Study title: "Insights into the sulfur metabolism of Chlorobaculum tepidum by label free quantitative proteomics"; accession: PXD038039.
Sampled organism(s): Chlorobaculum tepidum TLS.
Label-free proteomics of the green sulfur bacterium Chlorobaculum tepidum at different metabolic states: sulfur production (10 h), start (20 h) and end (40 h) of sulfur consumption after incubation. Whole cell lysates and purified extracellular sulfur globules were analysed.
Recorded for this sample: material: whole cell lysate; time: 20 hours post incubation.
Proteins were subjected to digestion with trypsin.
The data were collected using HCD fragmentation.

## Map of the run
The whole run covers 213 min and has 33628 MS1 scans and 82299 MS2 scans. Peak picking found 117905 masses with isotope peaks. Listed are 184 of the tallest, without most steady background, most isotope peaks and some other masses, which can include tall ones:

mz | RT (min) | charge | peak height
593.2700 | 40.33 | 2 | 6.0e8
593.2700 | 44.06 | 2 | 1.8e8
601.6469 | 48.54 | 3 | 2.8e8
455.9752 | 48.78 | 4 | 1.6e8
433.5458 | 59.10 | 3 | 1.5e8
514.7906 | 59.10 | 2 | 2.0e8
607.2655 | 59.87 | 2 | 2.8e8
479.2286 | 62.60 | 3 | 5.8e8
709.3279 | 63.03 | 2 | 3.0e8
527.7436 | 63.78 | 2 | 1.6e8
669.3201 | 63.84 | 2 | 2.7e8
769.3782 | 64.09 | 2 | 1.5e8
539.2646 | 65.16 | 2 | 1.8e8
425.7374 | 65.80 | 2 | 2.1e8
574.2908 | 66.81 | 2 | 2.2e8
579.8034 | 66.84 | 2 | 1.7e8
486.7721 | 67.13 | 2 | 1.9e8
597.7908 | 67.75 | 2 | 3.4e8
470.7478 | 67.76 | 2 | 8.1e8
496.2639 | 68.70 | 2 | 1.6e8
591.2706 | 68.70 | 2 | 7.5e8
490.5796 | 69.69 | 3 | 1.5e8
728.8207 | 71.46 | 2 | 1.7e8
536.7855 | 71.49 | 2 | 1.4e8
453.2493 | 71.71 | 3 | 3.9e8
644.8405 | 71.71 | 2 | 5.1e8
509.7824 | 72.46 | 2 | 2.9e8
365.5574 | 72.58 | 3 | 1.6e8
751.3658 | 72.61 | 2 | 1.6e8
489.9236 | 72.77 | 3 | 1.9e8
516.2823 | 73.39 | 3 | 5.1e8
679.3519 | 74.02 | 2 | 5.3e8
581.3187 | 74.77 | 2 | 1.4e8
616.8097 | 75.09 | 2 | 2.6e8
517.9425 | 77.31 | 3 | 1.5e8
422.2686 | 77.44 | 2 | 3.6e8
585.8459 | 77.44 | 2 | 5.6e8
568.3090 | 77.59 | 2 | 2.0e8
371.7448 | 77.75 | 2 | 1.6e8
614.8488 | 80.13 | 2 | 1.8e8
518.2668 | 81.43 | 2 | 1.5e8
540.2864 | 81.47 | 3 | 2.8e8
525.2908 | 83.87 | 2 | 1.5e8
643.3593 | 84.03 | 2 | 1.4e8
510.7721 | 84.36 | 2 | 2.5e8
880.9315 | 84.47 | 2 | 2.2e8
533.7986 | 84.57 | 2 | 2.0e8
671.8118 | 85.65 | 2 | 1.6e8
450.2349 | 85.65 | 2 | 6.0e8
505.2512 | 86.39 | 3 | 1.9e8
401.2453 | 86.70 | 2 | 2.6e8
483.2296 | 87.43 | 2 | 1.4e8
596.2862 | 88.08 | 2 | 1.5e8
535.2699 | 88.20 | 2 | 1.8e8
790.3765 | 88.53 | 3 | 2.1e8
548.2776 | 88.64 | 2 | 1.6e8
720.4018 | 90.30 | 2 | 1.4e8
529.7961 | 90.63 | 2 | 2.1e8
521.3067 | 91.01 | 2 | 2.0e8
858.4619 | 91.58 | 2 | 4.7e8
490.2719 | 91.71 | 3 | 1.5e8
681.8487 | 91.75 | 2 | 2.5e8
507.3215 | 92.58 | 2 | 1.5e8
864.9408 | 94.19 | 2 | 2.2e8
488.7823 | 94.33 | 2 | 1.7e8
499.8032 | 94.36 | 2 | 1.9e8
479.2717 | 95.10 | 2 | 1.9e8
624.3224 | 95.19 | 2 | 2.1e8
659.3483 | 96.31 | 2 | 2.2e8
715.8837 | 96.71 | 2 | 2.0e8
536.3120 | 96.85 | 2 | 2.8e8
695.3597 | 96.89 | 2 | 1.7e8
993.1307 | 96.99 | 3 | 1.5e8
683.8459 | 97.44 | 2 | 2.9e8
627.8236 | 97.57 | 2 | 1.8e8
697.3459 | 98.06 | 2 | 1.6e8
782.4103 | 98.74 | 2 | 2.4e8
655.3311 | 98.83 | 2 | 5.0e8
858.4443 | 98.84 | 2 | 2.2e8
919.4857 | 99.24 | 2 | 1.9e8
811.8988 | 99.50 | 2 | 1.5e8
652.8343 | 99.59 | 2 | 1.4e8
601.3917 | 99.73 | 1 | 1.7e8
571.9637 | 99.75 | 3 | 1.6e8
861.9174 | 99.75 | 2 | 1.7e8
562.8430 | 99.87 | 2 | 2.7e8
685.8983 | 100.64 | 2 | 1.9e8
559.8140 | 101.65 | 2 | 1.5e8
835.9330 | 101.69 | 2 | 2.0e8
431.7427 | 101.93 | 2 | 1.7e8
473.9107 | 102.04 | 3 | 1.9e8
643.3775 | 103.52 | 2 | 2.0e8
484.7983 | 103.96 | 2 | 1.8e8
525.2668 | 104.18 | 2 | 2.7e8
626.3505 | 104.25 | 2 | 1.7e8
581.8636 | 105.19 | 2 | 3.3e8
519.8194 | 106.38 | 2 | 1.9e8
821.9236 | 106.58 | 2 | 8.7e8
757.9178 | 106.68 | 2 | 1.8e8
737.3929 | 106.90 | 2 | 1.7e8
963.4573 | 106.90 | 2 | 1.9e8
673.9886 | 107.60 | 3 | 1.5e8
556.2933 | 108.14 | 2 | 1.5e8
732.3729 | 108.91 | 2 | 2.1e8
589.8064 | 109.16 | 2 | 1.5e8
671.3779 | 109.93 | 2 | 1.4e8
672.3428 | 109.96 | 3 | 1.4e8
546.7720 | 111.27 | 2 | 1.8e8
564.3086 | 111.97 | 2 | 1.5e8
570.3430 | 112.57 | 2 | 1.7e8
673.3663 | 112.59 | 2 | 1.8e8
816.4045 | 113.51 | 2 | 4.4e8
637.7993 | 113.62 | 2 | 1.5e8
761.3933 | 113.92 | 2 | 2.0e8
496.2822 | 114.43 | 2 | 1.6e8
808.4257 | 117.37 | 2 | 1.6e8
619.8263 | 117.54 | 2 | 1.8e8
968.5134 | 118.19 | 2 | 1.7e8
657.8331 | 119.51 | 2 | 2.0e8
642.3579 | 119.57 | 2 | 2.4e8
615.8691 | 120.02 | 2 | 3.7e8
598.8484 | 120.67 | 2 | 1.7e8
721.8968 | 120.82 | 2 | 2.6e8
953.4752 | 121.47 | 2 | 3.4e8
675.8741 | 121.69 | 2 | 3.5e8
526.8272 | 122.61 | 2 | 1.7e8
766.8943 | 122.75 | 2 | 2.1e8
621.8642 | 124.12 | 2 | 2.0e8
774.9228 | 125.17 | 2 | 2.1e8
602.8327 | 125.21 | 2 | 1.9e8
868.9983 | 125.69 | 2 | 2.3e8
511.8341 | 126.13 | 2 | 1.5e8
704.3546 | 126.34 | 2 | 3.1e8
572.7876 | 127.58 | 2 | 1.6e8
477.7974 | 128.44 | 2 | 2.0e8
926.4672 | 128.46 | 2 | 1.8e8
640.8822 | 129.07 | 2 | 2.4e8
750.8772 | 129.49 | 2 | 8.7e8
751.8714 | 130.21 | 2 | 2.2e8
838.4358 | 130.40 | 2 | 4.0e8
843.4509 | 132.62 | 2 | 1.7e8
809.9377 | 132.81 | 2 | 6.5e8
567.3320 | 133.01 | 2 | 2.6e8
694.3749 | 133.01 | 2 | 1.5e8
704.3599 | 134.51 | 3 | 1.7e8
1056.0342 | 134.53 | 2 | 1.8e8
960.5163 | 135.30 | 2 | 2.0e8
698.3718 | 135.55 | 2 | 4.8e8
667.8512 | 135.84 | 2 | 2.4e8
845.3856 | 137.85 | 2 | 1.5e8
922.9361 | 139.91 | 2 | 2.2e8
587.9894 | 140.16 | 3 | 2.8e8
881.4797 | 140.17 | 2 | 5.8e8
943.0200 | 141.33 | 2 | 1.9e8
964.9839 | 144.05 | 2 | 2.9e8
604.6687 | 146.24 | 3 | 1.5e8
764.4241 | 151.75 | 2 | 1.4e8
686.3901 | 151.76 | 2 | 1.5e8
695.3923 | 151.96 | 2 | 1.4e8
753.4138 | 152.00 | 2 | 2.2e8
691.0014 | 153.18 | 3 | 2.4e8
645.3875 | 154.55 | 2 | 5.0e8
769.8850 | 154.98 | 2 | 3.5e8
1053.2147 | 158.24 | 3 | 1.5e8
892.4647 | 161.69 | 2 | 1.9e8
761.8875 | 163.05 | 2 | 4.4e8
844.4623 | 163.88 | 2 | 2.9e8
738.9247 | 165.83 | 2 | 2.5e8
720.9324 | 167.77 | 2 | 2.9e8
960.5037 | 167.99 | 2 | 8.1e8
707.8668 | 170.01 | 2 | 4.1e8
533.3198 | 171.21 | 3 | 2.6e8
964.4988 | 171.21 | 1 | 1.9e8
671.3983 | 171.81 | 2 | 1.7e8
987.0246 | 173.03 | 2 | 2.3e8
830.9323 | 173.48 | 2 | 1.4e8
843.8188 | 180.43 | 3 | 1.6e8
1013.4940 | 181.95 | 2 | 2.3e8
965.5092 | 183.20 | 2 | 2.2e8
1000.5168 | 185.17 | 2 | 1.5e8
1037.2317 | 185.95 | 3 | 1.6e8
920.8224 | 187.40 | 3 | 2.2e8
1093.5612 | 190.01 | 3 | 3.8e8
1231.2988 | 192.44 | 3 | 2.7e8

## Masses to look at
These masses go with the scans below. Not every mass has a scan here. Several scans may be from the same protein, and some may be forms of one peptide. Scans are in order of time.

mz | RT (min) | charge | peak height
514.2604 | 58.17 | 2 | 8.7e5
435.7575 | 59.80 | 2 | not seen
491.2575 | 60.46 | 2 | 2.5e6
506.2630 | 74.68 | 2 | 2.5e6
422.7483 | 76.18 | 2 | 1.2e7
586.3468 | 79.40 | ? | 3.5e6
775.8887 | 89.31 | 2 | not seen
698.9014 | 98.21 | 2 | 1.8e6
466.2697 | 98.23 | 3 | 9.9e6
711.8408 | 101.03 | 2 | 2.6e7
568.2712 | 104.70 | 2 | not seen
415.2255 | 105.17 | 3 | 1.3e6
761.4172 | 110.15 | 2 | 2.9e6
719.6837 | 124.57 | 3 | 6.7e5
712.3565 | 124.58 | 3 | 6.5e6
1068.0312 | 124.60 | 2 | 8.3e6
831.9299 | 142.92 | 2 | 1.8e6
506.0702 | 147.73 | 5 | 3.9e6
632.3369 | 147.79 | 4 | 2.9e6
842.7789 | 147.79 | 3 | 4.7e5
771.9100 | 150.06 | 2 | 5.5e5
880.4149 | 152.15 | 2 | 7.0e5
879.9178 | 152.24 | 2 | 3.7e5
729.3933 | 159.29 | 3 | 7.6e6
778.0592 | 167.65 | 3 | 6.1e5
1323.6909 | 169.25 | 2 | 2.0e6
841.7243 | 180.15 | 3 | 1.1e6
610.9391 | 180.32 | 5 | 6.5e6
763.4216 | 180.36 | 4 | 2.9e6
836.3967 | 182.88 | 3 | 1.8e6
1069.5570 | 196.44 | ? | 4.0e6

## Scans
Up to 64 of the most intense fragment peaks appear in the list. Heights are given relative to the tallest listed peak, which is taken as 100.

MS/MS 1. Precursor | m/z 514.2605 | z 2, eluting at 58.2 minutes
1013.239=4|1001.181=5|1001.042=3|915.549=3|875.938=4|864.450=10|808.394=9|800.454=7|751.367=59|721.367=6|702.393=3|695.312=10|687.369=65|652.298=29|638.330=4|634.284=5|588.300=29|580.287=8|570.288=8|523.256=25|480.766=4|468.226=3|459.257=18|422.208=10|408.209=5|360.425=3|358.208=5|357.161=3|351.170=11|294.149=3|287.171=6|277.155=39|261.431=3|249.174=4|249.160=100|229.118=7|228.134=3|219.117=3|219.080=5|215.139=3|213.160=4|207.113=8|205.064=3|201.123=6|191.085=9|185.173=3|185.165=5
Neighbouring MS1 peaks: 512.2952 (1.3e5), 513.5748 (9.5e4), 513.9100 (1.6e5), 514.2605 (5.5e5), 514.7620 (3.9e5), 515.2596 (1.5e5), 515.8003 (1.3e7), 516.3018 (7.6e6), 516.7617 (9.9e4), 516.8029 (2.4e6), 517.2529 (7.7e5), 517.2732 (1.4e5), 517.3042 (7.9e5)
Ranking:
  YLVETAGM[Oxidation]K (very high)
Explained peaks: 185.17 (internal LV-CO), 201.12 (internal VE-CO), 205.06 (internal GM[Oxidation]), 213.16 (internal LV), 229.12 (internal VE), 249.16 (a_2+), 277.16 (b_2+), 287.17 (y_3-CH4SO+), 294.15 (y_2+), 351.17 (y_3+), 358.21 (y_4-CH4SO+), 422.21 (y_4+), 459.26 (y_5-CH4SO+), 523.26 (y_5+), 588.30 (b_5-H2O+), 634.28 (y_6-H2O+), 652.30 (y_6+), 687.37 (y_7-CH4SO+), 751.37 (y_7+), 800.45 (y_8-CH4SO+), 864.45 (y_8+)

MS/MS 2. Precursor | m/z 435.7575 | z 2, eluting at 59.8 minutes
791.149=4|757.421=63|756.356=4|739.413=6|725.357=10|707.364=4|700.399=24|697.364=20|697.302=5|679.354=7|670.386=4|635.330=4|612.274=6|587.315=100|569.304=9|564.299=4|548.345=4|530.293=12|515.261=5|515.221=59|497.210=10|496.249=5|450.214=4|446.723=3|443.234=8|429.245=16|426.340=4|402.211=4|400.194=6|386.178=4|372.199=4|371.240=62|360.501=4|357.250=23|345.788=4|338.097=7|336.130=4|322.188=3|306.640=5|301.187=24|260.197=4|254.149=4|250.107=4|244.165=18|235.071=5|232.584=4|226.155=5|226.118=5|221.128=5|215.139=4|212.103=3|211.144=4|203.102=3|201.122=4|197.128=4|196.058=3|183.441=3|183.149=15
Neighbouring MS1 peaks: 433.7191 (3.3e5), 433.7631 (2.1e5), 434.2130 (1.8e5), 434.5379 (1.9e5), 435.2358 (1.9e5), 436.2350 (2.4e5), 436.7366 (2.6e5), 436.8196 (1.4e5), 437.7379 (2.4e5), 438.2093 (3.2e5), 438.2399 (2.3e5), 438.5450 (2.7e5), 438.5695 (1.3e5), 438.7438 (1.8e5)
Ranking:
  LGIGTGAGPK (very high)
Explained peaks: 226.12 (internal AGP), 226.16 (y_2-H2O+), 244.17 (y_2+), 301.19 (y_3+), 429.25 (y_5+), 530.29 (y_6+), 569.30 (y_7-H2O+), 587.32 (y_7+), 700.40 (y_8+), 739.41 (y_9-H2O+), 757.42 (y_9+)

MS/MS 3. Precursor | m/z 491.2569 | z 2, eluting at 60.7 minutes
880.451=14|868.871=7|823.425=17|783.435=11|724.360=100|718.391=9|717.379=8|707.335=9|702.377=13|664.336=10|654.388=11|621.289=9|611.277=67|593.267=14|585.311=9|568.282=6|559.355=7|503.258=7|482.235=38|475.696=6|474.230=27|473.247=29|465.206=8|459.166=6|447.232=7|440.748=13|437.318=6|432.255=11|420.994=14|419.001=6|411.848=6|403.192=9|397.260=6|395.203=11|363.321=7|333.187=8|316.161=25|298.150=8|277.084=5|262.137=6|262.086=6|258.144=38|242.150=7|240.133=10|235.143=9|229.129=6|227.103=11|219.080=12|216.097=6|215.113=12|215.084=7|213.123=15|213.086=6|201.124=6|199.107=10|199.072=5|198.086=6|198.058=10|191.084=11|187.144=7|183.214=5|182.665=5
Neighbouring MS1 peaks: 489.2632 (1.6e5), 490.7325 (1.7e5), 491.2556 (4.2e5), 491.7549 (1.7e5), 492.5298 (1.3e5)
Ranking:
  TGVLESGYR (high)
Explained peaks: 240.13 (b_3-H2O+), 258.14 (b_3+), 395.20 (y_3+), 465.21 (y_4-NH3+), 482.24 (y_4+), 593.27 (y_5-H2O+), 611.28 (y_5+), 707.34 (y_6-NH3+), 724.36 (y_6+), 823.43 (y_7+), 880.45 (y_8+)

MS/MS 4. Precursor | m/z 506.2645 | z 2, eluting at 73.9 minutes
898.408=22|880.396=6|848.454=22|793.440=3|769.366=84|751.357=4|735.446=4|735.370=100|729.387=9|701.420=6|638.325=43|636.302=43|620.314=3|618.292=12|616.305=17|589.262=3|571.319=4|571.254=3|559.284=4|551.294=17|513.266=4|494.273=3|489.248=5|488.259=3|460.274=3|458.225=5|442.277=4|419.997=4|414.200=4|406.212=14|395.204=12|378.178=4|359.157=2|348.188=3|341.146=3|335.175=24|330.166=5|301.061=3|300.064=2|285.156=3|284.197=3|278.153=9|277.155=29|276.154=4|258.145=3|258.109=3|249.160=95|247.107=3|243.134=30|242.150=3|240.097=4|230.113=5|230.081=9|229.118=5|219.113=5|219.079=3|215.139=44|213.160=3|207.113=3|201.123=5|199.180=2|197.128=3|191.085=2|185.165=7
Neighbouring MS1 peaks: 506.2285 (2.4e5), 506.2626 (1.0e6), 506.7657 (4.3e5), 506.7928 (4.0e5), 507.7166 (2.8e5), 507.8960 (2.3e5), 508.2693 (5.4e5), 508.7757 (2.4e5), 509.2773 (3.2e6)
Relative to scan 1, the neutral mass is about 15.99 Da lighter. The peaks in common include scan 1's b_2+. Moved by the same mass: that scan's y_2+ to 278.15, y_3+ to 335.18, y_4+ to 406.21, y_6+ to 636.30, y_7+ to 735.37.
Ranking:
  YLVETAGMK (very high)
Explained peaks: 185.17 (internal LV-CO), 201.12 (internal VE-CO), 213.16 (internal LV), 229.12 (internal VE), 230.11 (internal TAG), 249.16 (a_2+), 277.16 (b_2+), 278.15 (y_2+), 330.17 (internal VET), 335.18 (y_3+), 359.16 (internal ETAG), 406.21 (y_4+), 489.25 (y_5-H2O+), 618.29 (y_6-H2O+), 636.30 (y_6+), 735.37 (y_7+), 848.45 (y_8+)
Further peaks fit a co-eluting peptide: LEMSGVGYR/2 at m/z 506.25, with 243.13 (b_2+), 395.20 (y_3+), 494.27 (y_4+), 551.29 (y_5+), 638.33 (y_6+), 769.37 (y_7+), 898.41 (y_8+)

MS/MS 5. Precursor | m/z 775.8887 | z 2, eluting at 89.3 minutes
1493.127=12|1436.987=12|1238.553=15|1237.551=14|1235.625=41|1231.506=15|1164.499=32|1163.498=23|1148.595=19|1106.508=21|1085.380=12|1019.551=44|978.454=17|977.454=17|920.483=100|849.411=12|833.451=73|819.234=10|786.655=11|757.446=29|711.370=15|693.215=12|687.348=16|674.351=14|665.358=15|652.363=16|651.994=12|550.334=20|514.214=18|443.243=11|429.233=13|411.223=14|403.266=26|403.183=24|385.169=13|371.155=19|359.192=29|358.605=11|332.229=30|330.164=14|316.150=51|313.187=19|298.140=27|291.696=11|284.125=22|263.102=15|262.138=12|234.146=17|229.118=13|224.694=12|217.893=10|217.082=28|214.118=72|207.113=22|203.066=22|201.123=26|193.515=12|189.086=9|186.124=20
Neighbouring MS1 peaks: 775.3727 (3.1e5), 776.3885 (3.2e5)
Ranking:
  SDLSEVSPADFAGKK (very high)
Explained peaks: 186.12 (internal GK), 189.09 (internal SE-CO), 201.12 (internal LS), 203.07 (b_2+), 217.08 (internal SE), 229.12 (internal DL), 263.10 (internal DF), 284.13 (internal PAD), 298.14 (b_3-H2O+), 316.15 (b_3+), 330.16 (internal LSE), 332.23 (y_3+), 371.16 (internal SPAD), 385.17 (b_4-H2O+), 403.18 (b_4+), 403.27 (y_4+), 429.23 (internal LSEV), 514.21 (b_5-H2O+), 550.33 (y_5+), 665.36 (y_6+), 833.45 (y_8+), 920.48 (y_9+), 1019.55 (y_10+), 1148.60 (y_11+), 1235.63 (y_12+)

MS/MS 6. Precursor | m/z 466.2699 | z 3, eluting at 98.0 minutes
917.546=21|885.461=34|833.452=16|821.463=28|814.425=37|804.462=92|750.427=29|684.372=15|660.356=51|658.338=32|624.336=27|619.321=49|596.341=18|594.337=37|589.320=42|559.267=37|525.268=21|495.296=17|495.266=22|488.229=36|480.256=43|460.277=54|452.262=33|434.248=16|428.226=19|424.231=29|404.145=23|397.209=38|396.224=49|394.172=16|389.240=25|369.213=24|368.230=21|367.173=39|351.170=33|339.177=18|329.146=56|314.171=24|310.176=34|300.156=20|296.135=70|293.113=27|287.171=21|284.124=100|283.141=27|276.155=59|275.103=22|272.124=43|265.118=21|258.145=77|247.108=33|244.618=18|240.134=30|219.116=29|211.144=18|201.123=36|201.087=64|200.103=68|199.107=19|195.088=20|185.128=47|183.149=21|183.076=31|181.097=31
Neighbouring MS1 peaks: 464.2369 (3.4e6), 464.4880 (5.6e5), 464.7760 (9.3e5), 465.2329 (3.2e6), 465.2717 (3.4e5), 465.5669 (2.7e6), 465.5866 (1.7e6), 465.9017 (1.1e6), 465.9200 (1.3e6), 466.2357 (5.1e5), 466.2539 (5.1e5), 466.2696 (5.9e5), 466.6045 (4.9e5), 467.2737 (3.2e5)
Ranking:
  IATGHIPANLVYK (high)
Explained peaks: 185.13 (b_2+), 310.18 (y_2+), 452.26 (a_5+), 480.26 (b_5+), 804.46 (y_7+), 917.55 (y_8+)
Further peaks fit a co-eluting peptide: LPADIAGVVAHGM[Oxidation]K/3 at m/z 465.59, with 211.14 (b_2+), 351.17 (y_3+), 397.21 (b_4+), 488.23 (y_4+), 559.27 (y_5+), 658.34 (y_6+), 814.43 (y_8+), 885.46 (y_9+)

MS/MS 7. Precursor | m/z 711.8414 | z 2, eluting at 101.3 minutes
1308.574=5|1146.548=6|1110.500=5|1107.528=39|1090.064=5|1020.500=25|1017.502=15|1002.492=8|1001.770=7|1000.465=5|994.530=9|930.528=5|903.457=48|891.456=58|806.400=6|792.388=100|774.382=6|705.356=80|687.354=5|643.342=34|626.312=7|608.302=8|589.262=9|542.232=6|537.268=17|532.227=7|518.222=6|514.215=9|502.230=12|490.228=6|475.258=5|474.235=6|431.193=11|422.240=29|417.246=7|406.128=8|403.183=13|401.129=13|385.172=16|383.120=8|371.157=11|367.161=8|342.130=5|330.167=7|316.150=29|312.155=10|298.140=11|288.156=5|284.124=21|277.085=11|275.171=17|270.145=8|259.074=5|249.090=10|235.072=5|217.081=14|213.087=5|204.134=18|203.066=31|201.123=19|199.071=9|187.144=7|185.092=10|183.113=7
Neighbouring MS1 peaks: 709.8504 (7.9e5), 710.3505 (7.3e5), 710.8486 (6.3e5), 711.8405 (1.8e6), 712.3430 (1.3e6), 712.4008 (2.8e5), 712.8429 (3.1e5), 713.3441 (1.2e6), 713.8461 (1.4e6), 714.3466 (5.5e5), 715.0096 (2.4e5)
Against scan 5, this peptide measures about 128.09 Da lighter. The peaks in common include that scan's b_2+, b_3+ and b_4+. Moved by the same mass: that scan's y_3+ to 204.13 (y_2+ here), y_4+ to 275.17 (y_3+ here), y_5+ to 422.24 (y_4+ here), y_6+ to 537.27 (y_5+ here), y_8+ to 705.36 (y_7+ here).
Ranking:
  SDLSEVSPADFAGK (very high)
Explained peaks: 183.11 (internal LS-H2O), 185.09 (internal SP), 199.07 (internal SE-H2O), 201.12 (internal LS), 203.07 (b_2+), 204.13 (y_2+), 217.08 (internal SE), 275.17 (y_3+), 284.12 (internal PAD), 288.16 (a_3+), 298.14 (b_3-H2O+), 312.16 (internal LSE-H2O), 316.15 (b_3+), 330.17 (internal LSE), 371.16 (internal SPAD), 385.17 (b_4-H2O+), 403.18 (b_4+), 422.24 (y_4+), 431.19 (internal PADF), 502.23 (internal PADFA), 514.22 (b_5-H2O+), 532.23 (b_5+), 537.27 (y_5+), 608.30 (y_6+), 705.36 (y_7+), 774.38 (y_8-H2O+), 792.39 (y_8+), 891.46 (y_9+), 1002.49 (y_10-H2O+), 1020.50 (y_10+), 1107.53 (y_11+)

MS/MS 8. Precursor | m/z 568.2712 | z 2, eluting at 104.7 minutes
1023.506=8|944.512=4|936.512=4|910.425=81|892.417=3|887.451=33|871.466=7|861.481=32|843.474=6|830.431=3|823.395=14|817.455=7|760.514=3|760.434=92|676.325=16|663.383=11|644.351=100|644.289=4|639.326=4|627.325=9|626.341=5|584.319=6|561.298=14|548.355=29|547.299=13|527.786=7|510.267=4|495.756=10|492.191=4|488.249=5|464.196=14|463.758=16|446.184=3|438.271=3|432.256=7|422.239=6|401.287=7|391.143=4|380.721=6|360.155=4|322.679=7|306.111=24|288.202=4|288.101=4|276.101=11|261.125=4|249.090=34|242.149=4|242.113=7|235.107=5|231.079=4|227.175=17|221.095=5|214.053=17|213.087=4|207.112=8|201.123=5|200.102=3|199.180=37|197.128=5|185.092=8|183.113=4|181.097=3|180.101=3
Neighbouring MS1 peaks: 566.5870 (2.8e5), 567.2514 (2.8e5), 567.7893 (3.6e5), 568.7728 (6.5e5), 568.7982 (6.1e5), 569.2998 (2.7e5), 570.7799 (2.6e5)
Ranking:
  TM[Oxidation]GWPPFAGR (high)
Explained peaks: 185.09 (b_2-CH4SO+), 221.10 (a_2+), 231.08 (b_2-H2O+), 242.11 (b_3-CH4SO+), 249.09 (b_2+), 288.10 (b_3-H2O+), 306.11 (b_3+), 322.68 (y_6++), 391.14 (internal M[Oxidation]GW), 464.20 (a_4+), 492.19 (b_4+), 547.30 (y_5+), 627.33 (y_6-NH3+), 644.35 (y_6+), 830.43 (y_7+), 887.45 (y_8+)
Further peaks fit a co-eluting peptide: GAM[Oxidation]TPDFIIR/2 at m/z 568.79, with 276.10 (b_3+), 288.20 (y_2+), 401.29 (y_3+), 548.36 (y_4+), 663.38 (y_5+), 760.43 (y_6+), 861.48 (y_7+)

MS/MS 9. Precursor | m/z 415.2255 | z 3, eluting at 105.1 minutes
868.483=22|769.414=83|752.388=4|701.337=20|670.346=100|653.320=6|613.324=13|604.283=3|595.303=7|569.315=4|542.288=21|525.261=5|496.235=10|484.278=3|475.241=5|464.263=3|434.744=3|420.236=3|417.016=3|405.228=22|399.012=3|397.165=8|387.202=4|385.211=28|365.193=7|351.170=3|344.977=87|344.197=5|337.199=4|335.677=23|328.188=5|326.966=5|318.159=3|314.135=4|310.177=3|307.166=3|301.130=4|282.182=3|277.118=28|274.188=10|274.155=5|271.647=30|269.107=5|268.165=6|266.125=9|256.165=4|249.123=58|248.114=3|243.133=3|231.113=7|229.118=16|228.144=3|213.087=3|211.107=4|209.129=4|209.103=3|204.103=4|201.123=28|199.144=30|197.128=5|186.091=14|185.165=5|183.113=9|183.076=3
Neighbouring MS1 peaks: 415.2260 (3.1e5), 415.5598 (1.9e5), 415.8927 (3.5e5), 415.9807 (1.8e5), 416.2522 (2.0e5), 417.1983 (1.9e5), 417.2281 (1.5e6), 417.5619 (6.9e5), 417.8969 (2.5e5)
Ranking:
  FEVVVGAHMVR (very high)
Explained peaks: 199.14 (internal VV), 201.12 (internal EV-CO), 209.10 (internal AH), 211.11 (internal EV-H2O), 229.12 (internal EV), 249.12 (a_2+), 256.17 (internal VVG), 266.13 (internal GAH), 269.11 (internal HM), 271.65 (y_4++), 274.19 (y_2+), 277.12 (b_2+), 307.17 (y_5++), 310.18 (internal EVV-H2O), 328.19 (internal EVV), 335.68 (y_6++), 365.19 (internal VGAH), 385.21 (y_7++), 397.17 (internal GAHM), 405.23 (y_3+), 434.74 (y_8++), 484.28 (y_9++), 525.26 (y_4-NH3+), 542.29 (y_4+), 613.32 (y_5+), 653.32 (y_6-NH3+), 670.35 (y_6+), 752.39 (y_7-NH3+), 769.41 (y_7+), 868.48 (y_8+)

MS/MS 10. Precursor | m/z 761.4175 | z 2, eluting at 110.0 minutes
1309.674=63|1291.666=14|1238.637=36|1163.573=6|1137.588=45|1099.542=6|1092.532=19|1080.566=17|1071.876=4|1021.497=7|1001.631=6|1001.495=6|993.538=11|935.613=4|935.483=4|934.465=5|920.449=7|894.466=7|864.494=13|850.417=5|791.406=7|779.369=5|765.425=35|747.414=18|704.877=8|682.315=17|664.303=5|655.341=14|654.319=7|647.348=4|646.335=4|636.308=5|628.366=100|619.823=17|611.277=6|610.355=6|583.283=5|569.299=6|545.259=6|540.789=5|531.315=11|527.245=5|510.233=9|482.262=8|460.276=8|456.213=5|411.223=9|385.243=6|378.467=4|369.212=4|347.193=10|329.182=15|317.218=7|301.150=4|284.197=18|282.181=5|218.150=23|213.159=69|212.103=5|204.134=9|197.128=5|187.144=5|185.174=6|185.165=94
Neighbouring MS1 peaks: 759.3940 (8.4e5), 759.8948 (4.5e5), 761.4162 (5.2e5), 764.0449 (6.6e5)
Ranking:
  IVAEKTGVLESGYR (high)
Explained peaks: 185.17 (a_2+), 213.16 (b_2+), 284.20 (b_3+), 329.18 (internal AEK), 611.28 (y_5+), 619.82 (y_11++), 646.34 (y_12-H2O++), 655.34 (y_12++), 704.88 (y_13++), 1238.64 (y_11+), 1291.67 (y_12-H2O+), 1309.67 (y_12+)

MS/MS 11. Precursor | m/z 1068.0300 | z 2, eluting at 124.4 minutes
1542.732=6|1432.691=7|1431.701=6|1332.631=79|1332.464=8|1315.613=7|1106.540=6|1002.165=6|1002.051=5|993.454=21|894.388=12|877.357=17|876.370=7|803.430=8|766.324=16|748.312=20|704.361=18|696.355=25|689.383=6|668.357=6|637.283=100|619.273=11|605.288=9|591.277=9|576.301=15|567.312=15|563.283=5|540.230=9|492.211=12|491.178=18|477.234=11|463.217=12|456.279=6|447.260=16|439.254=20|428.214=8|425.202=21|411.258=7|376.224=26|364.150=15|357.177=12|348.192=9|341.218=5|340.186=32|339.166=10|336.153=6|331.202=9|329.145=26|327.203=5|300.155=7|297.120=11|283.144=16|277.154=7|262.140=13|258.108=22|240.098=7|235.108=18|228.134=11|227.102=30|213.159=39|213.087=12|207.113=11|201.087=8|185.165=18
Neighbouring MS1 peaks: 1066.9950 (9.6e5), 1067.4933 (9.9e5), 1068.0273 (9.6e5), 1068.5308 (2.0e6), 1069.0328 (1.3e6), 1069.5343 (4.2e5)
Ranking:
  VLYAEQVPEIVQEPDYDK (very high)
Explained peaks: 185.17 (a_2+), 201.09 (internal AE), 207.11 (internal YA-CO), 213.09 (internal PD), 213.16 (b_2+), 227.10 (internal PE), 228.13 (internal QV), 235.11 (internal YA), 240.10 (internal EQ-H2O), 258.11 (internal EQ), 262.14 (y_2+), 277.15 (internal LY), 329.15 (internal AEQ), 339.17 (internal EQV-H2O), 340.19 (internal PEI), 341.22 (internal IVQ), 348.19 (internal LYA), 357.18 (internal EQV), 364.15 (internal YAE), 376.22 (b_3+), 425.20 (y_3+), 428.21 (internal AEQV), 439.25 (internal VPEI), 447.26 (b_4+), 477.23 (internal LYAE), 491.18 (internal PDYD), 492.21 (internal YAEQ), 540.23 (y_4+), 567.31 (internal PEIVQ), 576.30 (b_5+), 619.27 (y_5-H2O+), 637.28 (y_5+), 696.36 (internal PEIVQE), 704.36 (b_6+), 748.31 (y_6-H2O+), 766.32 (y_6+), 803.43 (b_7+), 876.37 (y_7-H2O+), 877.36 (y_7-NH3+), 894.39 (y_7+), 993.45 (y_8+), 1106.54 (y_9+), 1315.61 (y_11-NH3+), 1332.63 (y_11+), 1431.70 (y_12+), 1542.73 (y_13-NH3+)

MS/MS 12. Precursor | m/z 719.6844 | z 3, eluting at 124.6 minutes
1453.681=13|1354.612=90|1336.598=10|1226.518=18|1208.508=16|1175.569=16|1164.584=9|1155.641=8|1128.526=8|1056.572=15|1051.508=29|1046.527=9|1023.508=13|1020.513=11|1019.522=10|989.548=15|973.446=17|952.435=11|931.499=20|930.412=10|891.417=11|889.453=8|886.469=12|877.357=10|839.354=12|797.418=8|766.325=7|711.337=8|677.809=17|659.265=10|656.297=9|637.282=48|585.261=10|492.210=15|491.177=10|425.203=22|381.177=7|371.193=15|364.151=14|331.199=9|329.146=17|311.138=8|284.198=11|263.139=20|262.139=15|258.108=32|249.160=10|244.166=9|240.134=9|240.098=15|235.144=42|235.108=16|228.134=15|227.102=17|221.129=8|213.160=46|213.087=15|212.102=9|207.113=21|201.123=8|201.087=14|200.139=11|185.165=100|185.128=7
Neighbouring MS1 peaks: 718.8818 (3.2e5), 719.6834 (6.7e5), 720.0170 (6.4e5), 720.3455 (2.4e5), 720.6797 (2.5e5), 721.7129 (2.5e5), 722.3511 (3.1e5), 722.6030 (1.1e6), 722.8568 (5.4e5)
Against scan 11, the neutral mass is about 21.99 Da heavier. Shared peaks include scan 11's b_2+, y_2+, y_3+, y_5+ and y_6+. Shifted by that mass: that scan's y_11+ to 1354.61, y_12+ to 1453.68.
Ranking:
  VLYAEQVPEIVQEPDYDK with a sodium ion in place of a proton (+21.982 Da) (unlocalised) (high)
Explained peaks: 185.17 (a_2+), 213.16 (b_2+), 262.14 (y_2+), 311.14 (internal AEQ-H2O), 329.15 (internal AEQ), 364.15 (internal YAE), 425.20 (y_3+), 491.18 (internal PDYD), 492.21 (internal YAEQ), 637.28 (y_5+), 677.81 (y_11++), 766.33 (y_6+), 877.36 (y_7-NH3+), 891.42 (y_15++), 1023.51 (a_9+), 1051.51 (b_9+), 1164.58 (b_10+), 1336.60 (y_11-H2O+), 1354.61 (y_11+), 1453.68 (y_12+)

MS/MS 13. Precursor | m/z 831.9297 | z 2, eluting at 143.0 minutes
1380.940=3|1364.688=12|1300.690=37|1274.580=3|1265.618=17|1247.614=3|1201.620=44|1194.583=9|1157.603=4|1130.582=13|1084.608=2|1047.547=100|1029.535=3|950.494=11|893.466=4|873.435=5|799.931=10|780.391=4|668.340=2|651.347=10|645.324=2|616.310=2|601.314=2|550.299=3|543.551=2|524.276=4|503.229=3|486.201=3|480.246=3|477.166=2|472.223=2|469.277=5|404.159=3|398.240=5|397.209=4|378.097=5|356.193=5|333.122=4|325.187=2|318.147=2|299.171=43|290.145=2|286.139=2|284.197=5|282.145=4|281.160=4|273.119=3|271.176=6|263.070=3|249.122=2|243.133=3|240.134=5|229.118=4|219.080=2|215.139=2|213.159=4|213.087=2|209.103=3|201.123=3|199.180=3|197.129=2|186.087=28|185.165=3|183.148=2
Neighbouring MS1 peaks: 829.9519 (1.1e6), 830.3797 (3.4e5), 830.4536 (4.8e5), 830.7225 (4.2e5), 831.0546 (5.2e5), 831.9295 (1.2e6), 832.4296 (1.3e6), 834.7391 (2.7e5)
Ranking:
  NAIVAM[Oxidation]PGLETFLDR (very high)
Explained peaks: 185.17 (internal IV-CO), 186.09 (b_2+), 201.12 (internal LD-CO), 213.16 (internal IV), 215.14 (internal LE-CO), 219.08 (internal AM[Oxidation]), 229.12 (internal LD), 243.13 (internal LE), 249.12 (internal TF), 271.18 (a_3+), 273.12 (y_2-NH3+), 281.16 (b_3-H2O+), 282.15 (b_3-NH3+), 284.20 (internal AIV), 290.15 (y_2+), 299.17 (b_3+), 318.15 (internal VAM[Oxidation]), 397.21 (internal PGLE), 398.24 (b_4+), 469.28 (b_5+), 524.28 (y_9++), 550.30 (y_4+), 616.31 (b_6+), 645.32 (internal PGLETF), 651.35 (y_5+), 780.39 (y_6+), 799.93 (precursor-CH4SO++), 893.47 (y_7+), 950.49 (y_8+), 1029.54 (y_9-H2O+), 1047.55 (y_9+), 1130.58 (y_10-CH4SO+), 1194.58 (y_10+), 1201.62 (y_11-CH4SO+), 1247.61 (y_11-H2O+), 1265.62 (y_11+), 1300.69 (y_12-CH4SO+), 1364.69 (y_12+)

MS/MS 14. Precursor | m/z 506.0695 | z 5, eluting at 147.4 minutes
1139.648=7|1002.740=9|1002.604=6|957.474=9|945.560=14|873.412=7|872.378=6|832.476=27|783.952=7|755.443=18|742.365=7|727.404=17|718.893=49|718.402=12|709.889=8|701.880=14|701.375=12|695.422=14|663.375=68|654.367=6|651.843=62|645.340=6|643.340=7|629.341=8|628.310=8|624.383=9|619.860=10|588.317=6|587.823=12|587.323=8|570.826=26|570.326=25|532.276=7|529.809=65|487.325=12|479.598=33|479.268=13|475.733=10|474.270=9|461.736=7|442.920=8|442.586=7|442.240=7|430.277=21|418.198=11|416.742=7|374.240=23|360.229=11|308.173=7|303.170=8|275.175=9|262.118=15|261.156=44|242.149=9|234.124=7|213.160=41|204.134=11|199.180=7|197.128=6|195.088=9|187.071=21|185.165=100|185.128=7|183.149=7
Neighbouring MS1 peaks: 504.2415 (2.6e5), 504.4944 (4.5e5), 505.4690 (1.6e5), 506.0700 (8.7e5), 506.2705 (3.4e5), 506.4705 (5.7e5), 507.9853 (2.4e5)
Ranking:
  LVFNNGEDALQSVGHIHAHLIGGK (very high)
Explained peaks: 185.13 (internal AL), 185.17 (a_2+), 187.07 (internal GE), 195.09 (internal GH), 204.13 (y_2+), 213.16 (b_2+), 234.12 (internal FN-CO), 242.15 (internal LQ), 261.16 (y_3+), 262.12 (internal FN), 308.17 (internal GHI), 360.23 (b_3+), 374.24 (y_4+), 416.74 (y_8++), 442.59 (y_13+++), 442.92 (y_13+++ iso1), 474.27 (b_4+), 487.33 (y_5+), 570.33 (y_11++), 570.83 (y_11++ iso1), 588.32 (b_5+), 619.86 (y_12++), 624.38 (y_6+), 628.31 (b_6-NH3+), 645.34 (b_6+), 654.37 (y_13-H2O++), 663.38 (y_13++), 695.42 (y_7+), 718.40 (y_14-H2O++), 718.89 (y_14-NH3++), 727.40 (y_14++), 783.95 (y_15++), 832.48 (y_8+), 872.38 (b_8-NH3+), 945.56 (y_9+), 1139.65 (y_11+)

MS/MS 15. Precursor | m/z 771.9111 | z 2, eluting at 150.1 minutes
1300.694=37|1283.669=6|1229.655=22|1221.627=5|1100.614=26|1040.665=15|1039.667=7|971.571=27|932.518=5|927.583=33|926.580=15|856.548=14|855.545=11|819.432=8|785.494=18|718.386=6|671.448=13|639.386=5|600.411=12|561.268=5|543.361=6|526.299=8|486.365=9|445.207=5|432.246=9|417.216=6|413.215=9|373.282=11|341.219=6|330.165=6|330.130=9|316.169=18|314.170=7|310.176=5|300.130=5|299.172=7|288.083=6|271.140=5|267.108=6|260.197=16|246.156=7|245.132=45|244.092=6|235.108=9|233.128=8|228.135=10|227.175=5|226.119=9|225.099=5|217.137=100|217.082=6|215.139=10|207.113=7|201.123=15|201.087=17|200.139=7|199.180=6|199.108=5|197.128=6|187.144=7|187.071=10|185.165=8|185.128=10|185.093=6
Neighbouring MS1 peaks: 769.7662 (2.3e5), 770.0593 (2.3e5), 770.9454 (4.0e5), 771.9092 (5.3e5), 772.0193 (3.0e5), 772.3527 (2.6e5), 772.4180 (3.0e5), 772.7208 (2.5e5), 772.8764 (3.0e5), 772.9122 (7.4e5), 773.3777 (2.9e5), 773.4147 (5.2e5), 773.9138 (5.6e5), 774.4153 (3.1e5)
Ranking:
  DGDSEIAAQILLAAR (high)
Explained peaks: 246.16 (y_2+), 288.08 (b_3+), 543.36 (y_5+), 855.55 (y_8+), 926.58 (y_9+), 1039.67 (y_10+)

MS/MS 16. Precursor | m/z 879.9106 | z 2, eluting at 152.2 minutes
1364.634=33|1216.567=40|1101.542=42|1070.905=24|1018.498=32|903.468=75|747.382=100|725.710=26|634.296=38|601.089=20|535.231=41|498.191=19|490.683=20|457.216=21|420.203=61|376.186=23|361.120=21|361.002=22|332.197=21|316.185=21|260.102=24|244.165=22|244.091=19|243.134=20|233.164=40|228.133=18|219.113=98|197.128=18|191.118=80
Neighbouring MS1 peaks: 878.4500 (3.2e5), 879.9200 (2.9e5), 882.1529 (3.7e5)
Ranking:
  AFIFDM[Oxidation]DGVLVDNMR (very high)
Explained peaks: 191.12 (a_2+), 219.11 (b_2+), 332.20 (b_3+), 361.12 (internal DNM), 376.19 (internal IFD), 420.20 (y_3+), 535.23 (y_4+), 634.30 (y_5+), 747.38 (y_6+), 903.47 (y_8+), 1018.50 (y_9+), 1101.54 (y_10-CH4SO+), 1216.57 (y_11-CH4SO+)

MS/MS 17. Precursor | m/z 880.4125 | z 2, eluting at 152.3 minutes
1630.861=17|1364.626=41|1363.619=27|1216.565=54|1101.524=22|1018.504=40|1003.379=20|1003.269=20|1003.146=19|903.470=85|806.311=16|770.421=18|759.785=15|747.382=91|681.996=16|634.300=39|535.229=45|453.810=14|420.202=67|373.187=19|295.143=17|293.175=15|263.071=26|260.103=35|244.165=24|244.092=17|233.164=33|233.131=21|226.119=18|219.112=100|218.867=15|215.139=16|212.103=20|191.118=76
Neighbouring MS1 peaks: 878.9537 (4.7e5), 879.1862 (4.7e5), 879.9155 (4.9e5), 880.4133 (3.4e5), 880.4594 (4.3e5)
Ranking:
  AFIFDM[Oxidation]DGVLVDNMR via the M+1 peak (very high)
Explained peaks: 191.12 (a_2+), 219.11 (b_2+), 263.07 (internal DM[Oxidation]), 420.20 (y_3+), 535.23 (y_4+), 634.30 (y_5+), 747.38 (y_6+), 903.47 (y_8+), 1018.50 (y_9+), 1216.57 (y_11-CH4SO+)

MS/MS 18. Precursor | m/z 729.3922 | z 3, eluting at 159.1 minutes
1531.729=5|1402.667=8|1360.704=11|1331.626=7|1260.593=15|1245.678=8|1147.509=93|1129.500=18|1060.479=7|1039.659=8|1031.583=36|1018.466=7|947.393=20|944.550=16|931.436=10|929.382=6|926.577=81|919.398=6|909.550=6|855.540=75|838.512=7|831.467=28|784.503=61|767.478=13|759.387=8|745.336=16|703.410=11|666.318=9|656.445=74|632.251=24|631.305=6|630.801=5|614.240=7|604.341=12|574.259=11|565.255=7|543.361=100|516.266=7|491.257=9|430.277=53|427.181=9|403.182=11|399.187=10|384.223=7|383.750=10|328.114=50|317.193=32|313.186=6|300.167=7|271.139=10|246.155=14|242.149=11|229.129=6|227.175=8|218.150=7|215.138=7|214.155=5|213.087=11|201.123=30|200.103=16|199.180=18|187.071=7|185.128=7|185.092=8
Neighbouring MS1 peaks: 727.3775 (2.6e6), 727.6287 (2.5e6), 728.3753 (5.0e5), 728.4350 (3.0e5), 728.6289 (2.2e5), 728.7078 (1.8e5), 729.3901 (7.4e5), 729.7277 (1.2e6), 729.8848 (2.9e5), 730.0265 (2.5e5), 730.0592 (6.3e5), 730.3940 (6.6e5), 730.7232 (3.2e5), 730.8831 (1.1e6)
Against scan 15, the neutral mass is about 643.35 Da heavier. Shared peaks include that scan's y_2+, y_5+, y_8+, y_9+ and y_10+. Moved by the same mass: scan 15's b_3+ to 931.44 (b_9+ here).
Ranking:
  SLSDLKDGDSEIAAQILLAAR (very high)
Explained peaks: 185.13 (internal IA), 199.18 (internal IL-CO), 200.10 (internal AQ), 201.12 (b_2+), 214.16 (internal QI-CO), 227.18 (internal IL), 229.13 (y_2-NH3+), 242.15 (internal QI), 246.16 (y_2+), 271.14 (internal AAQ), 300.17 (y_3-NH3+), 313.19 (internal AQI), 317.19 (y_3+), 384.22 (internal IAAQ), 403.18 (b_4+), 430.28 (y_4+), 516.27 (b_5+), 543.36 (y_5+), 565.26 (b_11-H2O++), 574.26 (b_11++), 630.80 (b_12++), 631.31 (b_12++ iso1), 656.45 (y_6+), 666.32 (b_13++), 759.39 (b_7+), 767.48 (y_7-NH3+), 784.50 (y_7+), 838.51 (y_8-NH3+), 855.54 (y_8+), 909.55 (y_9-NH3+), 926.58 (y_9+), 931.44 (b_9+), 1018.47 (b_10+), 1039.66 (y_10+), 1129.50 (b_11-H2O+), 1147.51 (b_11+), 1260.59 (b_12+), 1331.63 (b_13+), 1402.67 (b_14+)

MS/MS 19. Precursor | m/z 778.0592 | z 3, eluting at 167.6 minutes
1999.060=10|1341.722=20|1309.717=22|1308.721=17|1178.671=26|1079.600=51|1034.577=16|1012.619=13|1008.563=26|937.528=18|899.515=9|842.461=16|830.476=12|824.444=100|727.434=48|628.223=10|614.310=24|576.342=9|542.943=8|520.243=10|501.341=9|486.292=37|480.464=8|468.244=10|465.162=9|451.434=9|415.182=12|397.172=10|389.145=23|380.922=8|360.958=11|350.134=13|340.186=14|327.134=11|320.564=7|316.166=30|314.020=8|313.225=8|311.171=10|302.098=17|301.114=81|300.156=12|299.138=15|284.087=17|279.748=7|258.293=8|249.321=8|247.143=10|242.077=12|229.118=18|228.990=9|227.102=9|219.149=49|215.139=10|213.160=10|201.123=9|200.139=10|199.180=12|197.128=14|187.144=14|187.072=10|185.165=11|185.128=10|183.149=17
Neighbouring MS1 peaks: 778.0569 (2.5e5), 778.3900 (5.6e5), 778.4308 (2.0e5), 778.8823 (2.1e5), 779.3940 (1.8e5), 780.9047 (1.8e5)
Ranking: not identified

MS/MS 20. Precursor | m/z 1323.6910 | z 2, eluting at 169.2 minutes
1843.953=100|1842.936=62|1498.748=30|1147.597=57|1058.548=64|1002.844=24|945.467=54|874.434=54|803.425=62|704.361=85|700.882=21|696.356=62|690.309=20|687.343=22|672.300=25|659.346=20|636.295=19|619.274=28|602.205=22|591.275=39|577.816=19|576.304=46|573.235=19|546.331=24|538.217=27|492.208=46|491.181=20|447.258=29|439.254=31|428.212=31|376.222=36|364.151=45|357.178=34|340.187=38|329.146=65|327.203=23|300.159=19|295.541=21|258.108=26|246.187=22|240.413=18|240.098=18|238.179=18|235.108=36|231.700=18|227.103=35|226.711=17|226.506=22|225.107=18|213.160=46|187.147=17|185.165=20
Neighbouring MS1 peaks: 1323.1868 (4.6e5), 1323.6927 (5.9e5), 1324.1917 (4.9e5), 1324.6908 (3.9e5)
Ranking:
  VLYAEQVPEIVQEPDYDKALAALA via the M+1 peak (high)
Explained peaks: 185.17 (a_2+), 213.16 (b_2+), 327.20 (y_4-H2O+), 329.15 (internal AEQ), 340.19 (internal PEI), 357.18 (internal EQV), 364.15 (internal YAE), 376.22 (b_3+), 428.21 (internal AEQV), 439.25 (internal VPEI), 447.26 (b_4+), 492.21 (internal YAEQ), 576.30 (b_5+), 619.27 (internal PDYDK), 690.31 (internal PDYDKA), 696.36 (internal PEIVQE), 704.36 (b_6+), 803.43 (b_7+), 1147.60 (y_11+), 1842.94 (y_17+), 1843.95 (y_17+ iso1)

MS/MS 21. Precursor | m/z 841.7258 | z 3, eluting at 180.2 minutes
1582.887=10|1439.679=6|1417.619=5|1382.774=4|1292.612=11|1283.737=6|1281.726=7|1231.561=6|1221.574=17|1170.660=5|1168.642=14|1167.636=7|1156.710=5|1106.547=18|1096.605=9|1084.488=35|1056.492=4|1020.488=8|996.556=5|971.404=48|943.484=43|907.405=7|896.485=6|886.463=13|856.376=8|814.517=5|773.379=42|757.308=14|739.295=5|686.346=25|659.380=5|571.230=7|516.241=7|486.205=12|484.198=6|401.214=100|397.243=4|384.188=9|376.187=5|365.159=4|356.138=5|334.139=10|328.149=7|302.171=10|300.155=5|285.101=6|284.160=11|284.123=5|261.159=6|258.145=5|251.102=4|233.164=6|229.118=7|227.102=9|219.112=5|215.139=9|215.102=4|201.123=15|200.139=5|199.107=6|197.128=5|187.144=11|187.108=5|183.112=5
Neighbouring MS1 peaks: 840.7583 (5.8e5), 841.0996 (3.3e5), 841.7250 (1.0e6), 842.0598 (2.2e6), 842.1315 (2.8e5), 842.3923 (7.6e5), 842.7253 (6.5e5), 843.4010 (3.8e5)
Ranking:
  M[Oxidation]HAQSWVDLFADYGLSGLDPER (very high)
Explained peaks: 183.11 (internal LS-H2O), 187.11 (internal VD-CO), 199.11 (internal PE-CO), 201.12 (internal LS), 215.10 (internal VD), 219.11 (internal FA), 227.10 (internal PE), 229.12 (internal DL), 233.16 (internal LF-CO), 258.15 (internal GLS), 261.16 (internal LF), 285.10 (b_2+), 334.14 (internal FAD), 356.14 (b_3+), 376.19 (internal DLF), 384.19 (y_3-NH3+), 401.21 (y_3+), 484.20 (b_4+), 486.21 (b_8++), 516.24 (y_4+), 571.23 (b_5+), 686.35 (y_6+), 739.30 (b_6-H2O+), 757.31 (b_6+), 773.38 (y_7+), 856.38 (b_7+), 886.46 (y_8+), 907.41 (b_8-CH4SO+), 943.48 (y_9+), 971.40 (b_8+), 1020.49 (y_18++), 1056.49 (a_9+), 1084.49 (b_9+), 1106.55 (y_10+), 1221.57 (y_11+), 1231.56 (b_10+), 1292.61 (y_12+), 1417.62 (b_12+), 1439.68 (y_13+)

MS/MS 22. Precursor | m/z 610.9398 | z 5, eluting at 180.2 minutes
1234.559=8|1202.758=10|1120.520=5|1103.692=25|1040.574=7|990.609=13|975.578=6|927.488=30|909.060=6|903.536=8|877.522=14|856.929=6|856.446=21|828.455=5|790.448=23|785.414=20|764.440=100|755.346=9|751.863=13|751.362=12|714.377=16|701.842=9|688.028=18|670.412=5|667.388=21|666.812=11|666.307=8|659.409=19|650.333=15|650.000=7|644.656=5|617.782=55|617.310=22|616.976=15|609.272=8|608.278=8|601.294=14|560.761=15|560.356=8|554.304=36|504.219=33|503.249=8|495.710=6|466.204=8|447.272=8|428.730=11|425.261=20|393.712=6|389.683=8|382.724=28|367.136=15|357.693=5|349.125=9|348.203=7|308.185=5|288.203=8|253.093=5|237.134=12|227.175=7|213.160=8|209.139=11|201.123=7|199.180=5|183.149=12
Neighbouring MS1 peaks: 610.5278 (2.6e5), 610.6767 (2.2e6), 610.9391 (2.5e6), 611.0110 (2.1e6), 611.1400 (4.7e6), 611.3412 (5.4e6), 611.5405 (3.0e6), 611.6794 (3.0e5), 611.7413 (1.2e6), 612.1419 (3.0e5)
Ranking:
  NDHVAAFHDINPVAPIHVLIIPLEHIR (very high)
Explained peaks: 199.18 (internal LI-CO), 209.14 (internal HV-CO), 213.16 (internal VL), 227.18 (internal LI), 237.13 (internal HV), 253.09 (internal DH), 288.20 (y_2+), 348.20 (internal PIH), 349.13 (b_3-H2O+), 367.14 (b_3+), 382.72 (y_6++), 425.26 (y_3+), 447.27 (internal PIHV), 466.20 (b_4+), 495.71 (b_9-NH3++), 504.22 (b_9++), 554.30 (y_4+), 560.36 (internal PIHVL), 560.76 (b_10++), 608.28 (b_6+), 609.27 (b_11-NH3++), 616.98 (b_17+++), 617.31 (b_17+++ iso1), 617.78 (b_11++), 650.00 (b_18+++), 650.33 (b_18+++ iso1), 666.31 (b_12++), 666.81 (b_12++ iso1), 667.39 (y_5+), 670.41 (y_11++), 751.36 (b_14++), 751.86 (b_14++ iso1), 755.35 (b_7+), 764.44 (y_6+), 877.52 (y_7+), 909.06 (y_16++), 990.61 (y_8+), 1103.69 (y_9+), 1120.52 (b_10+), 1202.76 (y_10+), 1234.56 (b_11+)

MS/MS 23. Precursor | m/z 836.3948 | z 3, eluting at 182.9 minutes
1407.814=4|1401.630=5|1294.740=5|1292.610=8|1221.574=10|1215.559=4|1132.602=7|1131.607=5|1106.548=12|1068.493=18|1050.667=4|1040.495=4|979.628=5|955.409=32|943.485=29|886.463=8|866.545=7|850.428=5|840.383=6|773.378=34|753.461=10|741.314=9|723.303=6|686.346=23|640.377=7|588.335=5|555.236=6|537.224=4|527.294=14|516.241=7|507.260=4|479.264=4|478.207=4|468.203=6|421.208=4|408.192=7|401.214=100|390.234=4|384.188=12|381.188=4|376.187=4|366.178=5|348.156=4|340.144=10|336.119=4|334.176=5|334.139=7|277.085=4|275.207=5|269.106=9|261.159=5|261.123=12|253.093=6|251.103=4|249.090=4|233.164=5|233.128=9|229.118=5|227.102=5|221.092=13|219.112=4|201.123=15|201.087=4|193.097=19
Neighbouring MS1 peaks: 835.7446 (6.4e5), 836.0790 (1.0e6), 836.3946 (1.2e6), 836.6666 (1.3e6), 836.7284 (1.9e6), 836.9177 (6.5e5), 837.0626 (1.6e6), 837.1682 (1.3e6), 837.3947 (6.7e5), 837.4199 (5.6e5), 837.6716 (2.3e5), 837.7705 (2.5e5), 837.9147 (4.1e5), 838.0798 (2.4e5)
Relative to scan 21, this peptide measures about 15.99 Da lighter. Recurring here: scan 21's y_4+, y_6+, y_7+, y_8+, y_9+, y_10+, y_11+ and y_12+. Shifted by that mass: that scan's b_2+ to 269.11, b_3+ to 340.14, b_4+ to 468.20, b_5+ to 555.24, b_6+ to 741.31.
Ranking:
  MHAQSWVDLFADYGLSGLDPER (very high)
Explained peaks: 201.12 (internal LS), 219.11 (internal FA), 227.10 (internal PE), 229.12 (internal DL), 233.16 (internal LF-CO), 261.16 (internal LF), 269.11 (b_2+), 334.14 (internal FAD), 336.12 (internal DYG), 340.14 (b_3+), 376.19 (internal DLF), 384.19 (y_3-NH3+), 401.21 (y_3+), 468.20 (b_4+), 478.21 (b_8++), 516.24 (y_4+), 537.22 (b_5-H2O+), 555.24 (b_5+), 686.35 (y_6+), 723.30 (b_6-H2O+), 741.31 (b_6+), 773.38 (y_7+), 840.38 (b_7+), 886.46 (y_8+), 943.49 (y_9+), 955.41 (b_8+), 1040.50 (a_9+), 1068.49 (b_9+), 1106.55 (y_10+), 1215.56 (b_10+), 1221.57 (y_11+), 1292.61 (y_12+), 1401.63 (b_12+)
Further peaks fit a co-eluting peptide: GYLSPYFVTNSETM[Oxidation]EAELDEALILIHDKK/4 at m/z 836.42, with 221.09 (b_2+), 275.21 (y_2+), 334.18 (b_3+), 390.23 (y_3+), 421.21 (b_4+), 527.29 (y_4+), 640.38 (y_5+), 753.46 (y_6+), 866.55 (y_7+), 979.63 (y_8+), 1050.67 (y_9+), 1294.74 (y_11+), 1407.81 (y_12+)

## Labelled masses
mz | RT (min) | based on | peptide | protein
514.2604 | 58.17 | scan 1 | YLVETAGM[Oxidation]K | Hydrolase, haloacid dehalogenase-like family (Q8KGF4)
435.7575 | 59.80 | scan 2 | LGIGTGAGPK | Hydrolase, haloacid dehalogenase-like family (Q8KGF4)
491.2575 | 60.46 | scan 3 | TGVLESGYR | HIT family protein (Q8KGB0)
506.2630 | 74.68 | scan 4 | YLVETAGMK | Hydrolase, haloacid dehalogenase-like family (Q8KGF4)
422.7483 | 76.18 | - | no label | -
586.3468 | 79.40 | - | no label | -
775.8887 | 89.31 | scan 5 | SDLSEVSPADFAGKK | tpx
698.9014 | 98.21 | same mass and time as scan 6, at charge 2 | IATGHIPANLVYK | HIT family protein (Q8KGB0)
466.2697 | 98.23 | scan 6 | IATGHIPANLVYK | HIT family protein (Q8KGB0)
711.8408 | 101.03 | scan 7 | SDLSEVSPADFAGK | tpx
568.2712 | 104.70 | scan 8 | TM[Oxidation]GWPPFAGR | HIT family protein (Q8KGB0)
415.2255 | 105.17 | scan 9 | FEVVVGAHMVR | Hydrolase, haloacid dehalogenase-like family (Q8KGF4)
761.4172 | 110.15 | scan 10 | IVAEKTGVLESGYR | HIT family protein (Q8KGB0)
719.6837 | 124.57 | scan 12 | VLYAEQVPEIVQEPDYDK with a sodium ion in place of a proton (+21.982 Da) (unlocalised) | tpx
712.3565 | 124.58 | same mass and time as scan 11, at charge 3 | VLYAEQVPEIVQEPDYDK | tpx
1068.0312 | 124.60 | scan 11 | VLYAEQVPEIVQEPDYDK | tpx
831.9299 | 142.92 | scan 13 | NAIVAM[Oxidation]PGLETFLDR | Hydrolase, haloacid dehalogenase-like family (Q8KGF4)
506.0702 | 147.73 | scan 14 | LVFNNGEDALQSVGHIHAHLIGGK | HIT family protein (Q8KGB0)
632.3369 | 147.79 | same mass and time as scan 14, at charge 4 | LVFNNGEDALQSVGHIHAHLIGGK | HIT family protein (Q8KGB0)
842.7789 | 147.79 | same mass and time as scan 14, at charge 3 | LVFNNGEDALQSVGHIHAHLIGGK | HIT family protein (Q8KGB0)
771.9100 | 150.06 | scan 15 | DGDSEIAAQILLAAR | HIT family protein (Q8KGB0)
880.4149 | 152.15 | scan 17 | AFIFDM[Oxidation]DGVLVDNMR via the M+1 peak | Hydrolase, haloacid dehalogenase-like family (Q8KGF4)
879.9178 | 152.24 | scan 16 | AFIFDM[Oxidation]DGVLVDNMR | Hydrolase, haloacid dehalogenase-like family (Q8KGF4)
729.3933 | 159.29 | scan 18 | SLSDLKDGDSEIAAQILLAAR | HIT family protein (Q8KGB0)
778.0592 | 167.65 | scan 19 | no label | -
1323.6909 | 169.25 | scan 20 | VLYAEQVPEIVQEPDYDKALAALA via the M+1 peak | tpx
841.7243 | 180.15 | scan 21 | M[Oxidation]HAQSWVDLFADYGLSGLDPER | Hydrolase, haloacid dehalogenase-like family (Q8KGF4)
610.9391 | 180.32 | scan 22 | NDHVAAFHDINPVAPIHVLIIPLEHIR | HIT family protein (Q8KGB0)
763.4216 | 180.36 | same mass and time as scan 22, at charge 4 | NDHVAAFHDINPVAPIHVLIIPLEHIR | HIT family protein (Q8KGB0)
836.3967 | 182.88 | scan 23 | MHAQSWVDLFADYGLSGLDPER | Hydrolase, haloacid dehalogenase-like family (Q8KGF4)
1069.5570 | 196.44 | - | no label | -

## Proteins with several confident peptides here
- Scans 1, 2, 4, 9, 13, 16, 17, 21 and 23: 6 peptides of Hydrolase, haloacid dehalogenase-like family (CT0014, Q8KGF4). These scans cover residues 11-56, 91-105, 113-122 and 137-147 of its 234 residues.
- Scans 3, 6, 8, 10, 14, 15, 18 and 22: 8 peptides of HIT family protein (CT0058, Q8KGB0). These scans cover residues 13-121 of its 128 residues.
- Scans 5, 7, 11, 12 and 20: 4 peptides of Thiol peroxidase (tpx, Q8KED5). These scans cover residues 34-48 and 145-168 of its 168 residues.